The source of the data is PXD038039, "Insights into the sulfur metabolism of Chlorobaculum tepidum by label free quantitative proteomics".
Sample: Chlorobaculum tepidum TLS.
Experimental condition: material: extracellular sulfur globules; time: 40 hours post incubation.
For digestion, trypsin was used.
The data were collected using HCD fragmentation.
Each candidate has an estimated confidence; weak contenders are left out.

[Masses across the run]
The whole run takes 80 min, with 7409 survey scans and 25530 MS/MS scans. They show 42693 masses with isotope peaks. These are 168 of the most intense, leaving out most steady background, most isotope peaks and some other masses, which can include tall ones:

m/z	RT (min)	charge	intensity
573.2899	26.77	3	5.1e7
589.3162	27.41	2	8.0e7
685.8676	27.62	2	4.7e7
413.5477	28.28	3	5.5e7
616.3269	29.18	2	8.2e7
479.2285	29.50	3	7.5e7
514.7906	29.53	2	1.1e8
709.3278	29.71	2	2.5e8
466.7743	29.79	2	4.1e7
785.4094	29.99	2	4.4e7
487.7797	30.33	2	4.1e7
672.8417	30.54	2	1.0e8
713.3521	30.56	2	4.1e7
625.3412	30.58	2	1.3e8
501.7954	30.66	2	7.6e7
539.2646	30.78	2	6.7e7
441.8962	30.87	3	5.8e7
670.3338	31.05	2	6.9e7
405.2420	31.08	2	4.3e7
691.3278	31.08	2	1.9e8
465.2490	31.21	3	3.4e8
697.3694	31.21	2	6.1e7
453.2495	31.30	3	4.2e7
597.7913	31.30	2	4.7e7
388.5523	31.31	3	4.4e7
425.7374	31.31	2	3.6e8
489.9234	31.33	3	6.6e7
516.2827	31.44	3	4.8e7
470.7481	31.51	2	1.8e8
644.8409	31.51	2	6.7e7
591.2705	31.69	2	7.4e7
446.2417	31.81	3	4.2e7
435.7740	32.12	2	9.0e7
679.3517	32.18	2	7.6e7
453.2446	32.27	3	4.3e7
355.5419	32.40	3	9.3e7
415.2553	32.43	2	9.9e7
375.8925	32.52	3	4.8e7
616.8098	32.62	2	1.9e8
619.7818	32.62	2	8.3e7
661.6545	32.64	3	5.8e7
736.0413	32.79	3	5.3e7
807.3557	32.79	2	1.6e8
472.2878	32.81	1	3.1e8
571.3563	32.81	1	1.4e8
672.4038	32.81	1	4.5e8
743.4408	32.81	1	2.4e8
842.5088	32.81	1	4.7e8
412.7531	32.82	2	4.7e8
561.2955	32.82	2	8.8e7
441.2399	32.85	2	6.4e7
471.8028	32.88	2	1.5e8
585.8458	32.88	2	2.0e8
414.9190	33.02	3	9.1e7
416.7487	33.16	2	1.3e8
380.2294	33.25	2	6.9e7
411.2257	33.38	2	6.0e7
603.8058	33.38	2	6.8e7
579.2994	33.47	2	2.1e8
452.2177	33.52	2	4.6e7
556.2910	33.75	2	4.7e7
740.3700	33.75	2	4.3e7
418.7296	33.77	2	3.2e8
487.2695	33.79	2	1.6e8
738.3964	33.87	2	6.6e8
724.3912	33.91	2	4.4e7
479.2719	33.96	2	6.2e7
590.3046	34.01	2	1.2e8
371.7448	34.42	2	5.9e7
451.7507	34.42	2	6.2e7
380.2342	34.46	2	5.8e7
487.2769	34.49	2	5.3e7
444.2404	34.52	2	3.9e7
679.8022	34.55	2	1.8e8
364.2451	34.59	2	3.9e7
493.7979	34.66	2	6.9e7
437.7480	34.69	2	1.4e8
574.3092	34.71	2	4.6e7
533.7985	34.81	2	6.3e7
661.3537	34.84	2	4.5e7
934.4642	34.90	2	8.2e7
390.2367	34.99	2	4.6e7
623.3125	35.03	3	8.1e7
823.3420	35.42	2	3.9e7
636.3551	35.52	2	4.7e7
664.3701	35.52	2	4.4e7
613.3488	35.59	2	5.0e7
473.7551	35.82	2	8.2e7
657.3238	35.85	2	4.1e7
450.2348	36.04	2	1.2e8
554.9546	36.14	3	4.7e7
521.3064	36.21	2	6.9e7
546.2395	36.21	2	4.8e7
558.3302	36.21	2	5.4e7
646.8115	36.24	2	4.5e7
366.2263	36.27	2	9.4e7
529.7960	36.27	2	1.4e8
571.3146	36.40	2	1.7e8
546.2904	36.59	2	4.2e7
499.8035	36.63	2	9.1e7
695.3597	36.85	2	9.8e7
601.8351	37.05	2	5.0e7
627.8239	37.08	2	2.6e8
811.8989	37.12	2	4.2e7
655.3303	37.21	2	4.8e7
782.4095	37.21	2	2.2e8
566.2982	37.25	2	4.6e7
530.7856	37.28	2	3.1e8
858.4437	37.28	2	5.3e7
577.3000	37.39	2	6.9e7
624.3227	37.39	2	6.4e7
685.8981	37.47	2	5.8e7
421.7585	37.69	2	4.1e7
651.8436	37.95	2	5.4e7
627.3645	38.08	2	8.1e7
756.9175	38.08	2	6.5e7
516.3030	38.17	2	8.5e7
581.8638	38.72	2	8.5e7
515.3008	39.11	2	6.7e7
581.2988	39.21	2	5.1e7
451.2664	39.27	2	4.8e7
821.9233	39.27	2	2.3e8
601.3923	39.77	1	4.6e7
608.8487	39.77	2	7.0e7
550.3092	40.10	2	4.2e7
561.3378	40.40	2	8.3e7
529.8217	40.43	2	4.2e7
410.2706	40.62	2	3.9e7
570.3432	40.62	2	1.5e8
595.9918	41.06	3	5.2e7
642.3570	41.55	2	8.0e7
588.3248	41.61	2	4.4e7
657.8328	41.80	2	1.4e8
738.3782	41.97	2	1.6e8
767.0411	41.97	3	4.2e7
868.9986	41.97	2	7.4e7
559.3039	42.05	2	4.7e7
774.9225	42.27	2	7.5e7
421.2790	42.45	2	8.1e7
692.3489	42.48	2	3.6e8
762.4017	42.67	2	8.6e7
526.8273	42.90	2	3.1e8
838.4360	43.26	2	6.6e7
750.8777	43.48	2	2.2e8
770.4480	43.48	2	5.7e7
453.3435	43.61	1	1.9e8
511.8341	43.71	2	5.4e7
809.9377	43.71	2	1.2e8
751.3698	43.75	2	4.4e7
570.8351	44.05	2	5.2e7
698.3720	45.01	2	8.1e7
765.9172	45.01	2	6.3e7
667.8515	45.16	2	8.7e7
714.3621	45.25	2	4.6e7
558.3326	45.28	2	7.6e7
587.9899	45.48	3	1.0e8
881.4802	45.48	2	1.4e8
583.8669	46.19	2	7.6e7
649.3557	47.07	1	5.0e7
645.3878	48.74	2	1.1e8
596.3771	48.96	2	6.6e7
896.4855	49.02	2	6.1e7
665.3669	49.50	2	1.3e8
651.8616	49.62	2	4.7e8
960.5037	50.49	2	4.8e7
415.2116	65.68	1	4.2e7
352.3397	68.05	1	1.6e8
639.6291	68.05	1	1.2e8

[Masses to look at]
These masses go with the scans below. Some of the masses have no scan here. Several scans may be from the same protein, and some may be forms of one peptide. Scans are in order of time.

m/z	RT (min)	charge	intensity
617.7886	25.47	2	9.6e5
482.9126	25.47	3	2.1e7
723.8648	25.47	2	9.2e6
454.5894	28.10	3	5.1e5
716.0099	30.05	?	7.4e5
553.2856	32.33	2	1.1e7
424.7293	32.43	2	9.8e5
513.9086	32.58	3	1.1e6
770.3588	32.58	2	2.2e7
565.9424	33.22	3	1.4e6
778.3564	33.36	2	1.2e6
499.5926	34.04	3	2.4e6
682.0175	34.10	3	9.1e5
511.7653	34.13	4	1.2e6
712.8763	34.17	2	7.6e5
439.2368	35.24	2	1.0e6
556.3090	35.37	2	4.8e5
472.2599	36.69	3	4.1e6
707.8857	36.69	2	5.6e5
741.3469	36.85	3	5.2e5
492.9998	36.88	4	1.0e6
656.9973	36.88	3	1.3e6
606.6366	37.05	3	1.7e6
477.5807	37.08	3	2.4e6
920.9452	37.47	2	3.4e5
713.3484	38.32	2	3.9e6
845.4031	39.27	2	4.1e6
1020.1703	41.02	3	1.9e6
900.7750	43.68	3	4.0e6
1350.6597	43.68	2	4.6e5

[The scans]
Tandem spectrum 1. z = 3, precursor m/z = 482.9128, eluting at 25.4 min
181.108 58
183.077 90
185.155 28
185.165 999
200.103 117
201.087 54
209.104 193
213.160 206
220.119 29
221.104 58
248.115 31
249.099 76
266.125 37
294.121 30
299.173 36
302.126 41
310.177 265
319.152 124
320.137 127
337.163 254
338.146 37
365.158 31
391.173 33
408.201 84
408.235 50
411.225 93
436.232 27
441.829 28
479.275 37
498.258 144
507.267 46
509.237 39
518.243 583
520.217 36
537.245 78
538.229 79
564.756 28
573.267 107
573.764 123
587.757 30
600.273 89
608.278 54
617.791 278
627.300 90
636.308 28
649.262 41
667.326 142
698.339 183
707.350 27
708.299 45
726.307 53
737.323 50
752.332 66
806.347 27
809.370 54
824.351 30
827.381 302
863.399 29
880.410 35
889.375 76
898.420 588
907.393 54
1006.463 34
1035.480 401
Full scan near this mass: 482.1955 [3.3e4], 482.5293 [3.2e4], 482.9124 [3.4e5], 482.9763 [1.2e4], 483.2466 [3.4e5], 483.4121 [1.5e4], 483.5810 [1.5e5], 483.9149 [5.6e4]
Call: LVAQHAEAESTYK [99%]
Protein: Protein translocase subunit SecA (secA, Q8KD18)
Annotation:
  181.108 HA-CO internal
  183.077 AE-H2O internal
  185.165 a2
  200.103 AQ internal
  201.087 AE internal
  209.104 HA internal
  213.160 b2
  266.125 QH internal
  299.173 VAQ internal
  310.177 y2
  320.137 HAE-H2O internal
  337.163 AQH internal
  338.146 HAE internal
  408.201 AQHA internal
  411.225 y3
  436.232 VAQH internal
  498.258 y4
  509.237 y9-H2O++
  518.243 y9++
  573.267 y10-H2O++
  573.764 y10-NH3++
  617.791 y11++
  627.300 y5
  667.326 y12++
  698.339 y6
  809.370 y7-H2O
  827.381 y7
  880.410 y8-H2O
  898.420 y8
  1035.480 y9

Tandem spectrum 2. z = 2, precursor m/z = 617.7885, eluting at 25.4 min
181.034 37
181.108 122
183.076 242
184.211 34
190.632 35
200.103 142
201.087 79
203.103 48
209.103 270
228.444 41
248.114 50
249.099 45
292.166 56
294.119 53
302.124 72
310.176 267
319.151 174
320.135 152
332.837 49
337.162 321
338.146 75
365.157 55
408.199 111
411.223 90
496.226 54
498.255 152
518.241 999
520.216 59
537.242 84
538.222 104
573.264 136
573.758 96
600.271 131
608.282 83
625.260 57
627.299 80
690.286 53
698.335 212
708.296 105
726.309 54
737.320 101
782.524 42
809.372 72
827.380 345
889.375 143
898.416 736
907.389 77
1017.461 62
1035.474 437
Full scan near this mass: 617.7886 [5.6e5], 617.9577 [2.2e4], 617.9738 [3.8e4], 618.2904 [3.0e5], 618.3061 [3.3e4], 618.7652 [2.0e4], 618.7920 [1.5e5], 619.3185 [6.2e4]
Compared with scan 1, this peptide measures about 212.15 Da lighter. The two peak together, so the shorter may have broken off the longer in the ion source. The peaks in common include that scan's y3, y4, y5, y6, y7, y8, y9 and y9++.
Call: AQHAEAESTYK [99%]
Protein: Protein translocase subunit SecA (secA, Q8KD18)
Annotation:
  181.108 HA-CO internal
  183.076 b2-NH3
  200.103 b2
  201.087 AE internal
  209.103 HA internal
  292.166 y2-H2O
  310.176 y2
  319.151 b3-H2O
  320.135 b3-NH3
  337.162 b3
  338.146 HAE internal
  408.199 b4
  411.223 y3
  498.255 y4
  518.241 y9++
  520.216 b5-NH3
  537.242 b5
  573.264 y10-H2O++
  573.758 y10-NH3++
  608.282 b6
  627.299 y5
  698.335 y6
  737.320 b7
  809.372 y7-H2O
  827.380 y7
  898.416 y8
  907.389 b9-H2O
  1017.461 y9-H2O
  1035.474 y9

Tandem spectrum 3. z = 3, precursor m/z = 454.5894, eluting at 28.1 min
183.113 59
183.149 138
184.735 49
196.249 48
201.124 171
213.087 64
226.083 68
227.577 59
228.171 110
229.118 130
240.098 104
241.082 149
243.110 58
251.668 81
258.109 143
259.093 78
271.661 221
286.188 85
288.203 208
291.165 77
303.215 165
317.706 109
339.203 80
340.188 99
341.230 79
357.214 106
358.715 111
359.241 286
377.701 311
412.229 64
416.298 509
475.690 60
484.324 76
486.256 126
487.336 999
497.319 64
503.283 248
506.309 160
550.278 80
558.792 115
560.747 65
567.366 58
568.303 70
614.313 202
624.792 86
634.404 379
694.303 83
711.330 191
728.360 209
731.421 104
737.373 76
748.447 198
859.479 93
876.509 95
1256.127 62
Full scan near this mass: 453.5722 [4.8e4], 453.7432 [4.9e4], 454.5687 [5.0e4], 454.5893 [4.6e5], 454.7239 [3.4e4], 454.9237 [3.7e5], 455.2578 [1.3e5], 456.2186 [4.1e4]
Call: KVEEQNFAIRK [99%]
Protein: Protein translocase subunit SecA (secA, Q8KD18)
Annotation:
  201.124 VE-CO internal
  228.171 b2
  229.118 VE internal
  240.098 EQ-H2O internal
  241.082 EE-H2O internal
  243.110 QN internal
  258.109 EQ internal
  259.093 EE internal
  286.188 y2-NH3
  303.215 y2
  317.706 y5++
  339.203 b3-H2O
  340.188 b3-NH3
  341.230 AIR internal
  357.214 b3
  416.298 y3
  486.256 b4
  487.336 y4
  503.283 y8++
  558.792 y9-H2O++
  614.313 b5
  634.404 y5
  711.330 b6-NH3
  728.360 b6
  731.421 y6-NH3
  748.447 y6
  859.479 y7-NH3
  876.509 y7

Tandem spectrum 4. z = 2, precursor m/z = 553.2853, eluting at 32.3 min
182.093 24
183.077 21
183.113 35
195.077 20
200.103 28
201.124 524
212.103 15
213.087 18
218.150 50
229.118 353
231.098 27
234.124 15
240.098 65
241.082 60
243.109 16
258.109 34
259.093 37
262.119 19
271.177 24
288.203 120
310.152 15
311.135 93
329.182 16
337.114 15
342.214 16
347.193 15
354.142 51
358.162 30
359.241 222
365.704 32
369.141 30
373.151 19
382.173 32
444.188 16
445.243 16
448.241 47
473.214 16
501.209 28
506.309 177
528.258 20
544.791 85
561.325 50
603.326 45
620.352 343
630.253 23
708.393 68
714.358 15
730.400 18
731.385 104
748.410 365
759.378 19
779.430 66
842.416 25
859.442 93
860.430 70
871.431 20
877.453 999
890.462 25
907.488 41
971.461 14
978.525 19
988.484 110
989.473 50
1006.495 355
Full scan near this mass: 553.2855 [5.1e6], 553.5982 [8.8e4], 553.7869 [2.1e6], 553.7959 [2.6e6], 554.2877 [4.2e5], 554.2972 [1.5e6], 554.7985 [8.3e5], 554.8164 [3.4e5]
Call: VEEQNFAIR [99%]
Protein: Protein translocase subunit SecA (secA, Q8KD18)
Annotation:
  201.124 a2
  229.118 b2
  231.098 EE-CO internal
  234.124 NF-CO internal
  240.098 EQ-H2O internal
  241.082 EE-H2O internal
  243.109 QN internal
  258.109 EQ internal
  259.093 EE internal
  262.119 NF internal
  271.177 y2-NH3
  288.203 y2
  342.214 y3-NH3
  358.162 b3
  359.241 y3
  506.309 y4
  603.326 y5-NH3
  620.352 y5
  731.385 y6-NH3
  748.410 y6
  859.442 y7-H2O
  860.430 y7-NH3
  877.453 y7
  988.484 y8-H2O
  989.473 y8-NH3
  1006.495 y8

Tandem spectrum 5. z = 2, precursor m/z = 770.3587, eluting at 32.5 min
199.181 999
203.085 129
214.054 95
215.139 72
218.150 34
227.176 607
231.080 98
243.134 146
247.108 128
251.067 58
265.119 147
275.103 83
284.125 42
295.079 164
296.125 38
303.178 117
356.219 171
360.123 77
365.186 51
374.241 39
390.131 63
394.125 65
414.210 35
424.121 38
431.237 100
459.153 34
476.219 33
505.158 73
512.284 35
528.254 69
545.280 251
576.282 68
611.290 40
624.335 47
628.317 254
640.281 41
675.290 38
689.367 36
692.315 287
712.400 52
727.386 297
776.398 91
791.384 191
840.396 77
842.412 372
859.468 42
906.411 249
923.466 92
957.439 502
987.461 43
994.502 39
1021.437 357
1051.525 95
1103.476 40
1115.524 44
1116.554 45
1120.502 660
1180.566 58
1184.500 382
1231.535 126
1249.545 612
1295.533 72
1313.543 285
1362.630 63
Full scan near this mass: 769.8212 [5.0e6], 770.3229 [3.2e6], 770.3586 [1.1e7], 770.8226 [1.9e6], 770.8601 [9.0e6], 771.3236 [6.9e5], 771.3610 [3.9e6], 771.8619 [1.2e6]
Call: LLEYDDVM(ox)NQQR [99%]
Protein: Protein translocase subunit SecA (secA, Q8KD18)
Annotation:
  199.181 a2
  215.139 LE-CO internal
  227.176 b2
  243.134 LE internal
  303.178 y2
  356.219 b3
  394.125 YDD internal
  414.210 y3-NH3
  431.237 y3
  528.254 y4-NH3
  545.280 y4
  628.317 y5-CH4SO
  675.290 y5-NH3
  692.315 y5
  727.386 y6-CH4SO
  791.384 y6
  842.412 y7-CH4SO
  906.411 y7
  957.439 y8-CH4SO
  1021.437 y8
  1120.502 y9-CH4SO
  1184.500 y9
  1249.545 y10-CH4SO
  1295.533 y10-H2O
  1313.543 y10
  1362.630 y11-CH4SO

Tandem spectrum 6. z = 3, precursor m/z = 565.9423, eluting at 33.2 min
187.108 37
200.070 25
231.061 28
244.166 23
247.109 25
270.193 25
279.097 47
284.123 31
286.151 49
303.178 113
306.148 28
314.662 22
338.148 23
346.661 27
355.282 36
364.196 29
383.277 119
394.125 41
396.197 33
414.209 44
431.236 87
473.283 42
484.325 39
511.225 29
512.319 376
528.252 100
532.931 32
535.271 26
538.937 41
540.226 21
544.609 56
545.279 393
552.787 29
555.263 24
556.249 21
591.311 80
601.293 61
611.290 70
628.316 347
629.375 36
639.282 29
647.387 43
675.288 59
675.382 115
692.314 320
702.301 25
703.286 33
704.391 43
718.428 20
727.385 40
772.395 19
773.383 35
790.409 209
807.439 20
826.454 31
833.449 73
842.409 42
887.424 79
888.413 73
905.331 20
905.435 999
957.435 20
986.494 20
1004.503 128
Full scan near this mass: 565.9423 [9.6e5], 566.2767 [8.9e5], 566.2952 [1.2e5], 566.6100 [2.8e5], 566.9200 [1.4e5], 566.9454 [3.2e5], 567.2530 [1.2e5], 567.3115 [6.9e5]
Compared with scan 5, the neutral mass is about 156.10 Da heavier. The peaks in common include scan 5's y2, y3, y4 and y5. Moved by the same mass: scan 5's b2 to 383.277 (b3 here), b3 to 512.319 (b4 here).
Call: RLLEYDDVM(ox)NQQR [99%]
Protein: Protein translocase subunit SecA (secA, Q8KD18)
Annotation:
  231.061 DD internal
  247.109 VM(ox) internal
  270.193 b2
  279.097 YD internal
  286.151 y2-NH3
  303.178 y2
  314.662 y5-CH4SO++
  338.148 y5-NH3++
  346.661 y5++
  355.282 a3
  364.196 y6-CH4SO++
  383.277 b3
  394.125 YDD internal
  396.197 y6++
  414.209 y3-NH3
  431.236 y3
  484.325 a4
  511.225 y8++
  512.319 b4
  528.252 y4-NH3
  544.609 precursor-CH4SO+++
  545.279 y4
  628.316 y5-CH4SO
  647.387 a5
  675.288 y5-NH3
  675.382 b5
  692.314 y5
  727.385 y6-CH4SO
  772.395 b6-H2O
  773.383 b6-NH3
  790.409 b6
  842.409 y7-CH4SO
  887.424 b7-H2O
  888.413 b7-NH3
  905.435 b7
  957.435 y8-CH4SO
  986.494 b8-H2O
  1004.503 b8

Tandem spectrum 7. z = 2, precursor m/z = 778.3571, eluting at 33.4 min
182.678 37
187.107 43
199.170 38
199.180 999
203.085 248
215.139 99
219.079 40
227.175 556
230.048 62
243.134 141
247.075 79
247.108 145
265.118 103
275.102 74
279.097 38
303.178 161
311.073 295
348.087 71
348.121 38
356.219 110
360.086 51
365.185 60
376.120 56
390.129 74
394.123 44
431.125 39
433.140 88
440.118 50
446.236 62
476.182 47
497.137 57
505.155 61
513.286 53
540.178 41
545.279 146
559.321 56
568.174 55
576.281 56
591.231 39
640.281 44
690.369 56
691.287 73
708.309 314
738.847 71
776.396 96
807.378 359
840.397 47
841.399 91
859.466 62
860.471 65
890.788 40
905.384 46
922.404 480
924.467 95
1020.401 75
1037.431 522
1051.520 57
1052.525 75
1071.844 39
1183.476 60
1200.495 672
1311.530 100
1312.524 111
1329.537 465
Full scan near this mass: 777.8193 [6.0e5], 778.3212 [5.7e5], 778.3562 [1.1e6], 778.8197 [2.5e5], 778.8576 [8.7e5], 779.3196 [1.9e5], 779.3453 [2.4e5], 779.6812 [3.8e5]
Relative to scan 5, this peptide measures about 16.00 Da heavier. Shared peaks include that scan's b2, b3, y2 and y4. Moved by the same mass: scan 5's y5 to 708.309, y6 to 807.378, y7 to 922.404, y8 to 1037.431, y9 to 1200.495.
Call: LLEYDDVM(diox)NQQR [90%]
Protein: Protein translocase subunit SecA (secA, Q8KD18)
Annotation:
  199.180 a2
  215.139 LE-CO internal
  227.175 b2
  243.134 LE internal
  279.097 YD internal
  303.178 y2
  356.219 b3
  394.123 YDD internal
  545.279 y4
  691.287 y5-NH3
  708.309 y5
  807.378 y6
  905.384 y7-NH3
  922.404 y7
  1020.401 y8-NH3
  1037.431 y8
  1183.476 y9-NH3
  1200.495 y9
  1311.530 y10-H2O
  1312.524 y10-H2O isotope
  1329.537 y10

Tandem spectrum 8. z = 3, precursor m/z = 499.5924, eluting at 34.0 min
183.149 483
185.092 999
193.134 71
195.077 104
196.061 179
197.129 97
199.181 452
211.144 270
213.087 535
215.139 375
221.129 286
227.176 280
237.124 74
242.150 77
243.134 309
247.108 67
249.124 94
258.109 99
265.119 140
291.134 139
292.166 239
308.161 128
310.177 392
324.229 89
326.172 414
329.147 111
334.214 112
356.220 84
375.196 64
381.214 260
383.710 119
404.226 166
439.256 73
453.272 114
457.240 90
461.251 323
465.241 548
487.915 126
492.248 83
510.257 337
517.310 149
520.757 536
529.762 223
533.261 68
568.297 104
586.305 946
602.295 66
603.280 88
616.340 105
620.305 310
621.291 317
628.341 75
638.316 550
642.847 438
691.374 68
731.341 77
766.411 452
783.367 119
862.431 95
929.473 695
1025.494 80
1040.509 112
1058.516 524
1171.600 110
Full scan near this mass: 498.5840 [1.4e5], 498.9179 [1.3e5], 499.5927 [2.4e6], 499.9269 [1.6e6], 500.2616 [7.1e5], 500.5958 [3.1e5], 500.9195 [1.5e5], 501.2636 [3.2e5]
Call: DPLLEYKQEAYK [99%]
Protein: Protein translocase subunit SecA (secA, Q8KD18)
Annotation:
  183.149 PL-CO internal
  185.092 a2
  195.077 b2-H2O
  199.181 LL-CO internal
  211.144 PL internal
  213.087 b2
  215.139 LE-CO internal
  227.176 LL internal
  243.134 LE internal
  258.109 QE internal
  292.166 y2-H2O
  308.161 b3-H2O
  310.177 y2
  324.229 PLL internal
  326.172 b3
  329.147 QEA internal
  356.220 LLE internal
  375.196 y6-NH3++
  381.214 y3
  383.710 y6++
  439.256 b4
  453.272 PLLE internal
  457.240 KQEA internal
  461.251 y11+++
  465.241 y7++
  492.248 y4-H2O
  510.257 y4
  520.757 y8-H2O++
  529.762 y8++
  568.297 b5
  586.305 y9++
  616.340 PLLEY internal
  620.305 y5-H2O
  621.291 y5-NH3
  638.316 y5
  642.847 y10++
  691.374 y11++
  766.411 y6
  929.473 y7
  1040.509 y8-H2O
  1058.516 y8
  1171.600 y9

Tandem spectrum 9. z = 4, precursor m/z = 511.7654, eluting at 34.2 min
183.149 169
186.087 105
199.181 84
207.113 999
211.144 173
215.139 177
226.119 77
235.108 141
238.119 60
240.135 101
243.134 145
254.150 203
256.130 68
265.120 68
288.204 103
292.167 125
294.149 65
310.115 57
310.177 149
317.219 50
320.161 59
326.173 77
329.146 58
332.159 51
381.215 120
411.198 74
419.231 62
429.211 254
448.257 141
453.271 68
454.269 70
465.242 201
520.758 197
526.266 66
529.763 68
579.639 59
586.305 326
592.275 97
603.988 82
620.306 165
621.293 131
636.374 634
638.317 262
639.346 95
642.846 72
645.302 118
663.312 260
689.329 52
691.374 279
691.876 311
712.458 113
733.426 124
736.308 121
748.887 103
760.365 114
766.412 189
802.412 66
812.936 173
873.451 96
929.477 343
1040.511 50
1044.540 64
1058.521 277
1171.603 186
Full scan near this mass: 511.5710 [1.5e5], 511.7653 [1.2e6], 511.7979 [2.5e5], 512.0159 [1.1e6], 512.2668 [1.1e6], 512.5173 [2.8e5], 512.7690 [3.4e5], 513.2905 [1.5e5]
Relative to scan 8, the neutral mass is about 547.28 Da heavier. Recurring here: that scan's y7, y7++, y8, y8++, y9, y9++, y10++ and y11++. Shifted by that mass: that scan's b2 to 760.365 (b7 here), b3 to 873.451 (b8 here).
Call: AYGQKDPLLEYKQEAYK [99%]
Protein: Protein translocase subunit SecA (secA, Q8KD18)
Annotation:
  183.149 PL-CO internal
  186.087 GQ internal
  207.113 a2
  211.144 PL internal
  215.139 LE-CO internal
  235.108 b2
  243.134 LE internal
  292.167 y2-H2O
  310.177 y2
  326.173 DPL internal
  329.146 QEA internal
  332.159 b6++
  381.215 y3
  429.211 GQKD internal
  453.271 PLLE internal
  454.269 KDPL internal
  465.242 y7++
  520.758 y8-H2O++
  529.763 y8++
  586.305 y9++
  603.988 y15+++
  620.306 y5-H2O
  621.293 y5-NH3
  638.317 y5
  642.846 y10++
  645.302 b6-H2O
  663.312 b6
  691.374 y11++
  691.876 y11++ isotope
  748.887 y12++
  760.365 b7
  766.412 y6
  812.936 y13++
  873.451 b8
  929.477 y7
  1040.511 y8-H2O
  1058.521 y8
  1171.603 y9

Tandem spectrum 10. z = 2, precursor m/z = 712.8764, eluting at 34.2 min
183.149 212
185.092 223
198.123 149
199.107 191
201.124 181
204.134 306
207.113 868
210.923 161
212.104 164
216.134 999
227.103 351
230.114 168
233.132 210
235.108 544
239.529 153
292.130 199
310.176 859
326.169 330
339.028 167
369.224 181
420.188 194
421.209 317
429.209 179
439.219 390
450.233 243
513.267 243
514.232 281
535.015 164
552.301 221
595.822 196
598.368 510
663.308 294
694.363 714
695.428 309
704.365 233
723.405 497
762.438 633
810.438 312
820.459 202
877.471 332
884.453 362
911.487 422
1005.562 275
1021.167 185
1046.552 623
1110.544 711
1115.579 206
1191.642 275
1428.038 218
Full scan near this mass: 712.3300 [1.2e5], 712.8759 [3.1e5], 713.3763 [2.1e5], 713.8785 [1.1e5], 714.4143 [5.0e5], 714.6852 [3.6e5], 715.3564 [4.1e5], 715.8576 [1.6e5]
Compared with scan 9, this peptide measures about 619.29 Da lighter. Shared peaks include that scan's b2, b6 and y2. Shifted by that mass: scan 9's y8 to 439.219 (y3 here), y9 to 552.301 (y4 here).
Call: AYGQKDPLLEYK [99%]
Protein: Protein translocase subunit SecA (secA, Q8KD18)
Annotation:
  207.113 a2
  235.108 b2
  292.130 b3
  310.176 y2
  326.169 DPL internal
  420.188 b4
  421.209 y3-H2O
  429.209 GQKD internal
  439.219 y3
  552.301 y4
  595.822 y10++
  663.308 b6
  704.365 precursor-NH3++
  762.438 y6
  877.471 y7
  1005.562 y8
  1115.579 b10

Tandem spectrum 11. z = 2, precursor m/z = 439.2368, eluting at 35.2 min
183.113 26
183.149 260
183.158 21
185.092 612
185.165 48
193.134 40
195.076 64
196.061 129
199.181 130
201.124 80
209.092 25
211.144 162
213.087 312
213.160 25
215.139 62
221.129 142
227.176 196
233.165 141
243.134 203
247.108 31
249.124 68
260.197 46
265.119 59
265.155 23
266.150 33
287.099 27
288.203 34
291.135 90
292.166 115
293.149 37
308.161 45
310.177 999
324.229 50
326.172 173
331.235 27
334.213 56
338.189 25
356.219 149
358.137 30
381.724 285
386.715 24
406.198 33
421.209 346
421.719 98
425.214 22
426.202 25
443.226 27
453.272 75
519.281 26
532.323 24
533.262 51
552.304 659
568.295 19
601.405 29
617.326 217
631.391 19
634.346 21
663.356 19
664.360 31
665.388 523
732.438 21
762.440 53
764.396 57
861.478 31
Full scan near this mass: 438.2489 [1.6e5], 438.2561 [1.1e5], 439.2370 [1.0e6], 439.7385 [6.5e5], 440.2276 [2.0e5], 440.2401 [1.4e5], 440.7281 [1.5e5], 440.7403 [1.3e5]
Relative to scan 10, the neutral mass is about 547.28 Da lighter. Shared peaks include that scan's y2, y4 and y6. Moved by the same mass: that scan's b10 to 568.295 (b5 here).
Call: DPLLEYK [95%]
Protein: Protein translocase subunit SecA (secA, Q8KD18)
Annotation:
  183.149 PL-CO internal
  185.092 a2
  195.076 b2-H2O
  199.181 LL-CO internal
  211.144 PL internal
  213.087 b2
  215.139 LE-CO internal
  227.176 LL internal
  243.134 LE internal
  292.166 y2-H2O
  293.149 y2-NH3
  308.161 b3-H2O
  310.177 y2
  324.229 PLL internal
  326.172 b3
  356.219 LLE internal
  381.724 y6++
  406.198 LEY internal
  421.209 y3-H2O
  453.272 PLLE internal
  519.281 LLEY internal
  552.304 y4
  568.295 b5
  665.388 y5
  762.440 y6

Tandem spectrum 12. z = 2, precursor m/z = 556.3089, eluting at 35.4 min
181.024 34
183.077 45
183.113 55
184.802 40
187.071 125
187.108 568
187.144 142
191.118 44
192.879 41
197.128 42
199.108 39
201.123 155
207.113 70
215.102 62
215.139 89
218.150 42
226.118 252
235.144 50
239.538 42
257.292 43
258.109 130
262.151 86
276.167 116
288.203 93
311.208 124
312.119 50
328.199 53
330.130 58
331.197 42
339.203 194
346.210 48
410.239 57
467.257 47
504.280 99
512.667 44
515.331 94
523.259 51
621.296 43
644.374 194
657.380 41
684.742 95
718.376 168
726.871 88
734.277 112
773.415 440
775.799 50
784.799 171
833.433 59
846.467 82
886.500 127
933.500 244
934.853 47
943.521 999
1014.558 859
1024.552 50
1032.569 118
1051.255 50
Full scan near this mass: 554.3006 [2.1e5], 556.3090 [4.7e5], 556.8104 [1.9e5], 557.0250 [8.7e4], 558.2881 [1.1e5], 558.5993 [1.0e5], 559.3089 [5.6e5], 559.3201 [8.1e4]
Call: PAGLEEQVLR [99%]
Protein: Protein translocase subunit SecA (secA, Q8KD18)
Annotation:
  226.118 b3
  258.109 EQ internal
  288.203 y2
  311.208 a4
  339.203 b4
  515.331 y4
  644.374 y5
  773.415 y6
  886.500 y7
  943.521 y8
  1014.558 y9

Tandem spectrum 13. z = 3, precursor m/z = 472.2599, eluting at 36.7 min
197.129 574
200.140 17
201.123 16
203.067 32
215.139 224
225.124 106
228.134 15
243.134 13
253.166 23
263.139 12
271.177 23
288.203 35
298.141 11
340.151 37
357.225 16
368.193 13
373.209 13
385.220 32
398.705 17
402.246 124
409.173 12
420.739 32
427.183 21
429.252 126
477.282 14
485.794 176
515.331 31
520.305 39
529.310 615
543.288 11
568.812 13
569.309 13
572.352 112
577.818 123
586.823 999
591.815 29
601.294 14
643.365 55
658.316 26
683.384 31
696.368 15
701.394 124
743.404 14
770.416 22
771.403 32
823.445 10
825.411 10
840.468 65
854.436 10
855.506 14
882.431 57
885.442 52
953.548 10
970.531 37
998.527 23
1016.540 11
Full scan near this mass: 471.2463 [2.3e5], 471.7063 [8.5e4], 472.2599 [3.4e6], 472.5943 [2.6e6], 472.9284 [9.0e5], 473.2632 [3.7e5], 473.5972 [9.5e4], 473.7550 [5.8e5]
Call: EIDSLREGINLR [99%]
Protein: Protein translocase subunit SecA (secA, Q8KD18)
Annotation:
  200.140 IN-CO internal
  201.123 SL internal
  203.067 DS internal
  215.139 a2
  225.124 b2-H2O
  228.134 IN internal
  243.134 b2
  271.177 y2-NH3
  288.203 y2
  340.151 b3-H2O
  357.225 SLR internal
  385.220 y3-NH3
  402.246 y3
  420.739 y7-NH3++
  427.183 b4-H2O
  429.252 y7++
  477.282 y8-NH3++
  485.794 y8++
  515.331 y4
  520.305 y9-H2O++
  529.310 y9++
  572.352 y5
  577.818 y10-H2O++
  586.823 y10++
  643.365 y11++
  683.384 y6-H2O
  696.368 b6-H2O
  701.394 y6
  825.411 b7-H2O
  840.468 y7-NH3
  882.431 b8-H2O
  953.548 y8-NH3

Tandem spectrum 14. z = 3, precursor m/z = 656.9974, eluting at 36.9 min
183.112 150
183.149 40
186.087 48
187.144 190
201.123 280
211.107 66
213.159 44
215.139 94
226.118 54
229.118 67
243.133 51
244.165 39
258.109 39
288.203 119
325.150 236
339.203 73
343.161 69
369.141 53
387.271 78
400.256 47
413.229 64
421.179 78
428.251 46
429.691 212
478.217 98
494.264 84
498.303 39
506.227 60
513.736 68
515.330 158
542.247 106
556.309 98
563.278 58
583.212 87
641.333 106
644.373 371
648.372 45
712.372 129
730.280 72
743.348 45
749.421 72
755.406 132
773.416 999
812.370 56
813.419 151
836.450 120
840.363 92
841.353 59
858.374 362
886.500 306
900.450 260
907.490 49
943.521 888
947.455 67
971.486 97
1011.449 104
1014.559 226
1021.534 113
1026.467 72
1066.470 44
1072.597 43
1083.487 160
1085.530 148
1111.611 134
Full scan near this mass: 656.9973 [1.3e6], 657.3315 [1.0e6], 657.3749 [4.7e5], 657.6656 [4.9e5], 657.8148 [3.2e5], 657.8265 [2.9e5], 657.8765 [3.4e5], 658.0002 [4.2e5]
Against scan 12, this peptide measures about 857.37 Da heavier. The peaks in common include that scan's y2, y4, y5, y6, y7, y8 and y9. Shifted by that mass: that scan's b3 to 1083.487 (b10 here).
Call: KFHESNDPAGLEEQVLR [99%]
Protein: Protein translocase subunit SecA (secA, Q8KD18)
Annotation:
  213.159 VL internal
  215.139 LE-CO internal
  226.118 PAG internal
  243.133 LE internal
  258.109 EQ internal
  288.203 y2
  339.203 PAGL internal
  387.271 y3
  413.229 b3
  421.179 b7-NH3++
  429.691 b7++
  478.217 b8++
  498.303 y4-NH3
  513.736 b9++
  515.330 y4
  542.247 b10++
  556.309 y10++
  644.373 y5
  743.348 b6
  755.406 y6-H2O
  773.416 y6
  840.363 b7-H2O
  841.353 b7-NH3
  858.374 b7
  886.500 y7
  943.521 y8
  1014.559 y9
  1026.467 b9
  1083.487 b10
  1111.611 y10
Probable second peptide in the scan: EVNASTAFSM(ox)IK, charge 2, m/z 657.32; its peaks: b2 229.118, b3 343.161, y4 494.264, y5 641.333, y6 712.372, y7 813.419, y8 900.450, y9 971.486, y10 1085.530

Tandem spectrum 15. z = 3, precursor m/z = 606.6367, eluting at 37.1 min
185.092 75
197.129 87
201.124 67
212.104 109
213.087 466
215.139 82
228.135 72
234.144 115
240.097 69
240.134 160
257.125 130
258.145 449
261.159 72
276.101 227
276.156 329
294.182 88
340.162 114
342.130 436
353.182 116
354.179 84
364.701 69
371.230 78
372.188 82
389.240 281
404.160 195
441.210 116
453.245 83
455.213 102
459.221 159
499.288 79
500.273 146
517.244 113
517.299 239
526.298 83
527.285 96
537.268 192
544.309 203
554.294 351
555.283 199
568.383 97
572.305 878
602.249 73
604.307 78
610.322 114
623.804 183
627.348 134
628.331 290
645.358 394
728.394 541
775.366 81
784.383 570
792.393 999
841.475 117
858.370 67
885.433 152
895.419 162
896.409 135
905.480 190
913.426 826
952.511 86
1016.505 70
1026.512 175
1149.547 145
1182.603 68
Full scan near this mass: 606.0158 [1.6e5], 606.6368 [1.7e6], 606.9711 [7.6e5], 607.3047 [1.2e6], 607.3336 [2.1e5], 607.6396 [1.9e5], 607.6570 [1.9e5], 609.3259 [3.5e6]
Call: KENSLPDEIM(ox)QQIEK [99%]
Protein: Protein translocase subunit SecA (secA, Q8KD18)
Annotation:
  185.092 PD-CO internal
  201.124 SL internal
  213.087 PD internal
  240.134 b2-H2O
  257.125 QQ internal
  258.145 b2
  276.101 M(ox)Q internal
  276.156 y2
  342.130 PDE internal
  354.179 b3-H2O
  371.230 y3-H2O
  372.188 b3
  389.240 y3
  404.160 M(ox)QQ internal
  441.210 b4-H2O
  453.245 y7++
  455.213 LPDE internal
  459.221 b4
  499.288 y4-H2O
  500.273 y4-NH3
  517.244 IM(ox)QQ internal
  517.299 y4
  544.309 a5
  554.294 b5-H2O
  555.283 b5-NH3
  572.305 b5
  602.249 PDEIM(ox) internal
  623.804 y10++
  627.348 y5-H2O
  628.331 y5-NH3
  645.358 y5
  728.394 y6-CH4SO
  775.366 y6-NH3
  784.383 b7
  792.393 y6
  841.475 y7-CH4SO
  885.433 a8
  895.419 b8-H2O
  896.409 b8-NH3
  905.480 y7
  913.426 b8
  1016.505 y8-H2O
  1026.512 b9
  1149.547 y9
  1182.603 y10-CH4SO

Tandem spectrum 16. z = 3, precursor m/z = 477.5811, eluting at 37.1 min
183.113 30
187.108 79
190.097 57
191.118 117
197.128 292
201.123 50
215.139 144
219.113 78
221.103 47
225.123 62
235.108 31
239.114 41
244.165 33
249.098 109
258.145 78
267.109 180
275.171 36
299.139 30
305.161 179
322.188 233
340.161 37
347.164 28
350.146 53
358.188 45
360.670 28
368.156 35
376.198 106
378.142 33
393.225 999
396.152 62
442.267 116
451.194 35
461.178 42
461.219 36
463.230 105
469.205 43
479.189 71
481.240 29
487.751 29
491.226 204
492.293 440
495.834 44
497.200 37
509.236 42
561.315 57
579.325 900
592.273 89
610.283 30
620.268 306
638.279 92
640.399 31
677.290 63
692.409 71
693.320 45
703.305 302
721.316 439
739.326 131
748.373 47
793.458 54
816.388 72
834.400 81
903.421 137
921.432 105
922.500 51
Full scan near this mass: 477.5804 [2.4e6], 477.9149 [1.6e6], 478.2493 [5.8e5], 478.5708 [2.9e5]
Call: EIEHETLSVAFR [99%]
Protein: Protein translocase subunit SecA (secA, Q8KD18)
Annotation:
  183.113 LS-H2O internal
  187.108 SV internal
  191.118 AF-CO internal
  201.123 LS internal
  215.139 a2
  219.113 AF internal
  225.123 b2-H2O
  239.114 EH-CO internal
  249.098 EH-H2O internal
  258.145 SVA internal
  267.109 EH internal
  305.161 y2-NH3
  322.188 y2
  350.146 HET-H2O internal
  368.156 HET internal
  376.198 y3-NH3
  378.142 EHE-H2O internal
  393.225 y3
  396.152 EHE internal
  461.219 b8-H2O++
  481.240 a4
  491.226 b4-H2O
  492.293 y4
  497.200 EHET internal
  509.236 b4
  561.315 y5-H2O
  579.325 y5
  610.283 a5
  620.268 b5-H2O
  638.279 b5
  692.409 y6
  721.316 b6-H2O
  739.326 b6
  793.458 y7
  834.400 b7-H2O
  921.432 b8-H2O
  922.500 y8

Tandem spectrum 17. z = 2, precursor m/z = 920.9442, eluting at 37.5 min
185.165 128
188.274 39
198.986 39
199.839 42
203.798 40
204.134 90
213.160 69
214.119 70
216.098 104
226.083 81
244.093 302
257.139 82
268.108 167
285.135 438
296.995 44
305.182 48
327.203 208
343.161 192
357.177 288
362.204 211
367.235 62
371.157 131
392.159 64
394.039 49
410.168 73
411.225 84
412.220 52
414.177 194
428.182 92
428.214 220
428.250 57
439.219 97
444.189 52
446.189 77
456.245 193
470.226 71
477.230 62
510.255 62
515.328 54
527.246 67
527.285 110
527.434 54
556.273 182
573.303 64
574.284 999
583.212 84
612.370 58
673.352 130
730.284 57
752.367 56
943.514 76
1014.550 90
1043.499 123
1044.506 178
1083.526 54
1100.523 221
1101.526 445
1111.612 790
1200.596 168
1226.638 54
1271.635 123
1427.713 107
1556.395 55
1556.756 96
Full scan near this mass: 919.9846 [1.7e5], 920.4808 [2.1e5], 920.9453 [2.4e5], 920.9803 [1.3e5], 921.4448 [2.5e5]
Compared with scan 14, the neutral mass is about 128.10 Da lighter. The peaks in common include that scan's y4, y8, y9 and y10. Moved by the same mass: that scan's b3 to 285.135 (b2 here), b7 to 730.284 (b6 here).
Call: FHESNDPAGLEEQVLR [90%]
Protein: Protein translocase subunit SecA (secA, Q8KD18)
Annotation:
  257.139 a2
  285.135 b2
  357.177 EQV internal
  414.177 b3
  515.328 y4
  730.284 b6
  943.514 y8
  1014.550 y9
  1111.612 y10
  1226.638 y11
  1427.713 y13
  1556.756 y14
Probable second peptide in the scan: IVNELAVGPASDVPNGTGK, charge 2, m/z 919.49; its peaks: y2 204.134, b2 213.160, y3 305.182, b3 327.203, y4 362.204, b4 456.245, y6 573.303

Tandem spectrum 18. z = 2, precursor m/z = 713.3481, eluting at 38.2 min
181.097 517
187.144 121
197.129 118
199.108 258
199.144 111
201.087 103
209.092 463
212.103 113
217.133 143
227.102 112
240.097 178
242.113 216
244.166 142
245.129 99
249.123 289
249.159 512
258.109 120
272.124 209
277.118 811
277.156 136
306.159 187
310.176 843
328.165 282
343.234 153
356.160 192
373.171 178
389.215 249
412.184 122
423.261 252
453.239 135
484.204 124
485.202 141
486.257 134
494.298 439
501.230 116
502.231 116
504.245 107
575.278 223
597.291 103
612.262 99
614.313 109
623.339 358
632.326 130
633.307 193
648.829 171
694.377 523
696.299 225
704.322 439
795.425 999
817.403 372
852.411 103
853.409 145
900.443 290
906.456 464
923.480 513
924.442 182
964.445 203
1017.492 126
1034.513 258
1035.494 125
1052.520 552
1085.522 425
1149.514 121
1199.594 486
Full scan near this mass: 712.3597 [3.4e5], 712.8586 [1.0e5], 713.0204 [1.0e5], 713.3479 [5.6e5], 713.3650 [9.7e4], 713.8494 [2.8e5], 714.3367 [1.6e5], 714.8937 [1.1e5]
Call: EPFEQTAEALYK [99%]
Protein: Protein translocase subunit SecA (secA, Q8KD18)
Annotation:
  199.108 a2
  201.087 AE internal
  209.092 b2-H2O
  217.133 PF-CO internal
  227.102 b2
  240.097 EQ-H2O internal
  245.129 PF internal
  249.123 FE-CO internal
  249.159 LY-CO internal
  258.109 EQ internal
  272.124 AEA internal
  277.118 FE internal
  277.156 LY internal
  310.176 y2
  356.160 b3-H2O
  373.171 TAEA internal
  389.215 y7-H2O++
  423.261 y3
  453.239 y8-H2O++
  485.202 b4-H2O
  494.298 y4
  502.231 PFEQ internal
  623.339 y5
  648.829 y11++
  694.377 y6
  795.425 y7
  906.456 y8-NH3
  923.480 y8
  1034.513 y9-H2O
  1035.494 y9-NH3
  1052.520 y9
  1199.594 y10

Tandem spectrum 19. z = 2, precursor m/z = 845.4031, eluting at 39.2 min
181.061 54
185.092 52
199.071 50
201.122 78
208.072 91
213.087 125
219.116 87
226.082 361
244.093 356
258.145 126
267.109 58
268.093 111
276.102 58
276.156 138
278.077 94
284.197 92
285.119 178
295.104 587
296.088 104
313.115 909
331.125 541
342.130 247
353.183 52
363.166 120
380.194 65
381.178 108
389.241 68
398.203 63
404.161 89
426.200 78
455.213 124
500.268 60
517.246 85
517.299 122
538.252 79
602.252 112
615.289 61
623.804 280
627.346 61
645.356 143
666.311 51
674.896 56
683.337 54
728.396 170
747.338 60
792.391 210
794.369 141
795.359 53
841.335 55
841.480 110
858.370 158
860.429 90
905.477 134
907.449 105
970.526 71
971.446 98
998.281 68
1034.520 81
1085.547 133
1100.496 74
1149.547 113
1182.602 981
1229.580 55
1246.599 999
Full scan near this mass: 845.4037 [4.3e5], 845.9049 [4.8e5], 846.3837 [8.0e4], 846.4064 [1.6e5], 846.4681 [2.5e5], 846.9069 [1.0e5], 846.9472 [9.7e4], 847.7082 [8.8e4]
Compared with scan 15, the neutral mass is about 128.10 Da lighter. Shared peaks include scan 15's y2, y3, y4, y5, y6, y7, y9 and y10++. Shifted by that mass: that scan's b3 to 244.093 (b2 here), b4 to 331.125 (b3 here).
Call: ENSLPDEIM(ox)QQIEK [99%]
Protein: Protein translocase subunit SecA (secA, Q8KD18)
Annotation:
  185.092 PD-CO internal
  201.122 SL internal
  213.087 PD internal
  226.082 b2-H2O
  244.093 b2
  258.145 y2-H2O
  276.102 M(ox)Q internal
  276.156 y2
  313.115 b3-H2O
  331.125 b3
  342.130 PDE internal
  389.241 y3
  404.161 M(ox)QQ internal
  426.200 b4-H2O
  455.213 LPDE internal
  500.268 y4-NH3
  517.246 IM(ox)QQ internal
  517.299 y4
  602.252 PDEIM(ox) internal
  615.289 y10-NH3++
  623.804 y10++
  627.346 y5-H2O
  645.356 y5
  728.396 y6-CH4SO
  792.391 y6
  841.480 y7-CH4SO
  905.477 y7
  970.526 y8-CH4SO
  1034.520 y8
  1085.547 y9-CH4SO
  1149.547 y9
  1182.602 y10-CH4SO
  1229.580 y10-NH3
  1246.599 y10

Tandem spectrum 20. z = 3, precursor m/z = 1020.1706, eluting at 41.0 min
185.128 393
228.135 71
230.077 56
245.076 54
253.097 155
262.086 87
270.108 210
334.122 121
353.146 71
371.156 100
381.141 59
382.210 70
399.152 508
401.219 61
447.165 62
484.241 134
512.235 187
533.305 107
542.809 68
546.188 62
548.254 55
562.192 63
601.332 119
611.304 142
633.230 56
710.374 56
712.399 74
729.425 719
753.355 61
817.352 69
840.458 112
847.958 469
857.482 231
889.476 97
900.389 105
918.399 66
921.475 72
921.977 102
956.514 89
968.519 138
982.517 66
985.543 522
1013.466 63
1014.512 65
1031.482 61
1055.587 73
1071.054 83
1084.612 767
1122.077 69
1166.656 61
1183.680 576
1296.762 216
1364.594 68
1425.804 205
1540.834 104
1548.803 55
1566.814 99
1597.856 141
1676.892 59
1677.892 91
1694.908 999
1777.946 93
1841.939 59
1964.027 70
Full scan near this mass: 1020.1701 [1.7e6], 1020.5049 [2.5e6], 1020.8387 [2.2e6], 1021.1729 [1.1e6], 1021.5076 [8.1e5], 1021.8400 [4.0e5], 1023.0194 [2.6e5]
Call: IAADGGM(ox)NATLWM(ox)PGDEIVVQQPVRTEK [99%]
Protein: Protein translocase subunit SecA (secA, Q8KD18)
Annotation:
  185.128 b2
  228.135 VQ internal
  230.077 DGG internal
  245.076 DE internal
  262.086 M(ox)N internal
  270.108 PGD internal
  334.122 WM(ox) internal
  399.152 PGDE internal
  401.219 TLW internal
  512.235 PGDEI internal
  533.305 y4
  542.809 y9++
  548.254 TLWM(ox) internal
  611.304 PGDEIV internal
  712.399 y6-NH3
  729.425 y6
  753.355 b9-CH4SO
  817.352 b9
  840.458 y7-NH3
  847.958 y15++
  857.482 y7
  889.476 y16-CH4SO++
  900.389 b10-H2O
  918.399 b10
  921.475 y16++
  921.977 y16++ isotope
  968.519 y8-NH3
  982.517 y17-CH4SO++
  985.543 y8
  1013.466 b11-H2O
  1014.512 y17++
  1031.482 b11
  1071.054 y18++
  1084.612 y9
  1166.656 y10-NH3
  1183.680 y10
  1296.762 y11
  1364.594 b13
  1425.804 y12
  1540.834 y13
  1597.856 y14
  1676.892 y15-H2O
  1677.892 y15-NH3
  1694.908 y15
  1777.946 y16-CH4SO
  1841.939 y16
  1964.027 y17-CH4SO

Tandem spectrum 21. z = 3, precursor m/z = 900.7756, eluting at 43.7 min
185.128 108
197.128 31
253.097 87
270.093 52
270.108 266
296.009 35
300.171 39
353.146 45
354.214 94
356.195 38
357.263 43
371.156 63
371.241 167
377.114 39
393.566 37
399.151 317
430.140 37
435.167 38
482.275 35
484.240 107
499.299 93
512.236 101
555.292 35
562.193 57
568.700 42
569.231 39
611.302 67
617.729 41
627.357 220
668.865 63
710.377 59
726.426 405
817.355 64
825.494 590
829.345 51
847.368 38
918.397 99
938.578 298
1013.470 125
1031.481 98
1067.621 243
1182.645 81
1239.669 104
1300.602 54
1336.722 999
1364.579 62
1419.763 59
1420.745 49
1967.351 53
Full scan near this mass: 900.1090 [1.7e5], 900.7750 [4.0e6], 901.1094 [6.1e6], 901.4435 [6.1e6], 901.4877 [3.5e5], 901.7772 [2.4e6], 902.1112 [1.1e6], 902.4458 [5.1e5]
Compared with scan 20, the neutral mass is about 358.18 Da lighter. The peaks in common include that scan's b2, b9, b10 and b11. Moved by the same mass: scan 20's y6 to 371.241 (y3 here), y7 to 499.299 (y4 here), y8 to 627.357 (y5 here), y9 to 726.426 (y6 here), y10 to 825.494 (y7 here).
Call: IAADGGM(ox)NATLWM(ox)PGDEIVVQQPVR [99%]
Protein: Protein translocase subunit SecA (secA, Q8KD18)
Annotation:
  185.128 b2
  197.128 PV internal
  270.108 PGD internal
  300.171 LW internal
  354.214 y3-NH3
  356.195 VQQ internal
  371.241 y3
  377.114 DGGM(ox) internal
  399.151 PGDE internal
  482.275 y4-NH3
  499.299 y4
  512.236 PGDEI internal
  611.302 PGDEIV internal
  627.357 y5
  668.865 y12++
  726.426 y6
  817.355 b9
  825.494 y7
  918.397 b10
  938.578 y8
  1013.470 b11-H2O
  1031.481 b11
  1067.621 y9
  1182.645 y10
  1239.669 y11
  1300.602 b13-CH4SO
  1336.722 y12
  1419.763 y13-CH4SO

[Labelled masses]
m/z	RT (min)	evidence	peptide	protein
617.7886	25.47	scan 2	AQHAEAESTYK	secA
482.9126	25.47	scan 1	LVAQHAEAESTYK	secA
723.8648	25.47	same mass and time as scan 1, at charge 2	LVAQHAEAESTYK	secA
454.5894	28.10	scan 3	KVEEQNFAIRK	secA
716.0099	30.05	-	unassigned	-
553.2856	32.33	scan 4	VEEQNFAIR	secA
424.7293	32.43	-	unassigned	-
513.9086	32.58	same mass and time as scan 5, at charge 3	LLEYDDVM(ox)NQQR	secA
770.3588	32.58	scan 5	LLEYDDVM(ox)NQQR	secA
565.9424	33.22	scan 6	RLLEYDDVM(ox)NQQR	secA
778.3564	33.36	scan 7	LLEYDDVM(diox)NQQR	secA
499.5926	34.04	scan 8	DPLLEYKQEAYK	secA
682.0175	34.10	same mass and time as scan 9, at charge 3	AYGQKDPLLEYKQEAYK	secA
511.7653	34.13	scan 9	AYGQKDPLLEYKQEAYK	secA
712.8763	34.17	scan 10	AYGQKDPLLEYK	secA
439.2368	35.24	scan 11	DPLLEYK	secA
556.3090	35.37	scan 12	PAGLEEQVLR	secA
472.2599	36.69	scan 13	EIDSLREGINLR	secA
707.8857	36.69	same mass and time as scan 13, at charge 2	EIDSLREGINLR	secA
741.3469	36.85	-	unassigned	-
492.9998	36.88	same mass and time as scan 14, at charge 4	KFHESNDPAGLEEQVLR	secA
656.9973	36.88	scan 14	KFHESNDPAGLEEQVLR	secA
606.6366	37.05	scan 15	KENSLPDEIM(ox)QQIEK	secA
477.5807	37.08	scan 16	EIEHETLSVAFR	secA
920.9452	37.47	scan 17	FHESNDPAGLEEQVLR	secA
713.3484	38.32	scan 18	EPFEQTAEALYK	secA
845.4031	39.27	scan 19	ENSLPDEIM(ox)QQIEK	secA
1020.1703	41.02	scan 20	IAADGGM(ox)NATLWM(ox)PGDEIVVQQPVRTEK	secA
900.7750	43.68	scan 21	IAADGGM(ox)NATLWM(ox)PGDEIVVQQPVR	secA
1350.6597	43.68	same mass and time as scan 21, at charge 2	IAADGGM(ox)NATLWM(ox)PGDEIVVQQPVR	secA

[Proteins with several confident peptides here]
- Scans 1, 2, 3, 4, 5, 6, 7, 8, 9, 10, 11, 12, 13, 14, 15, 16, 17, 18, 19, 20 and 21: 20 peptides of Protein translocase subunit SecA (secA, Q8KD18). These scans cover residues 754-777, 811-827, 843-854, 863-877, 894-922, 930-941 and 967-1007 of its 1031 residues.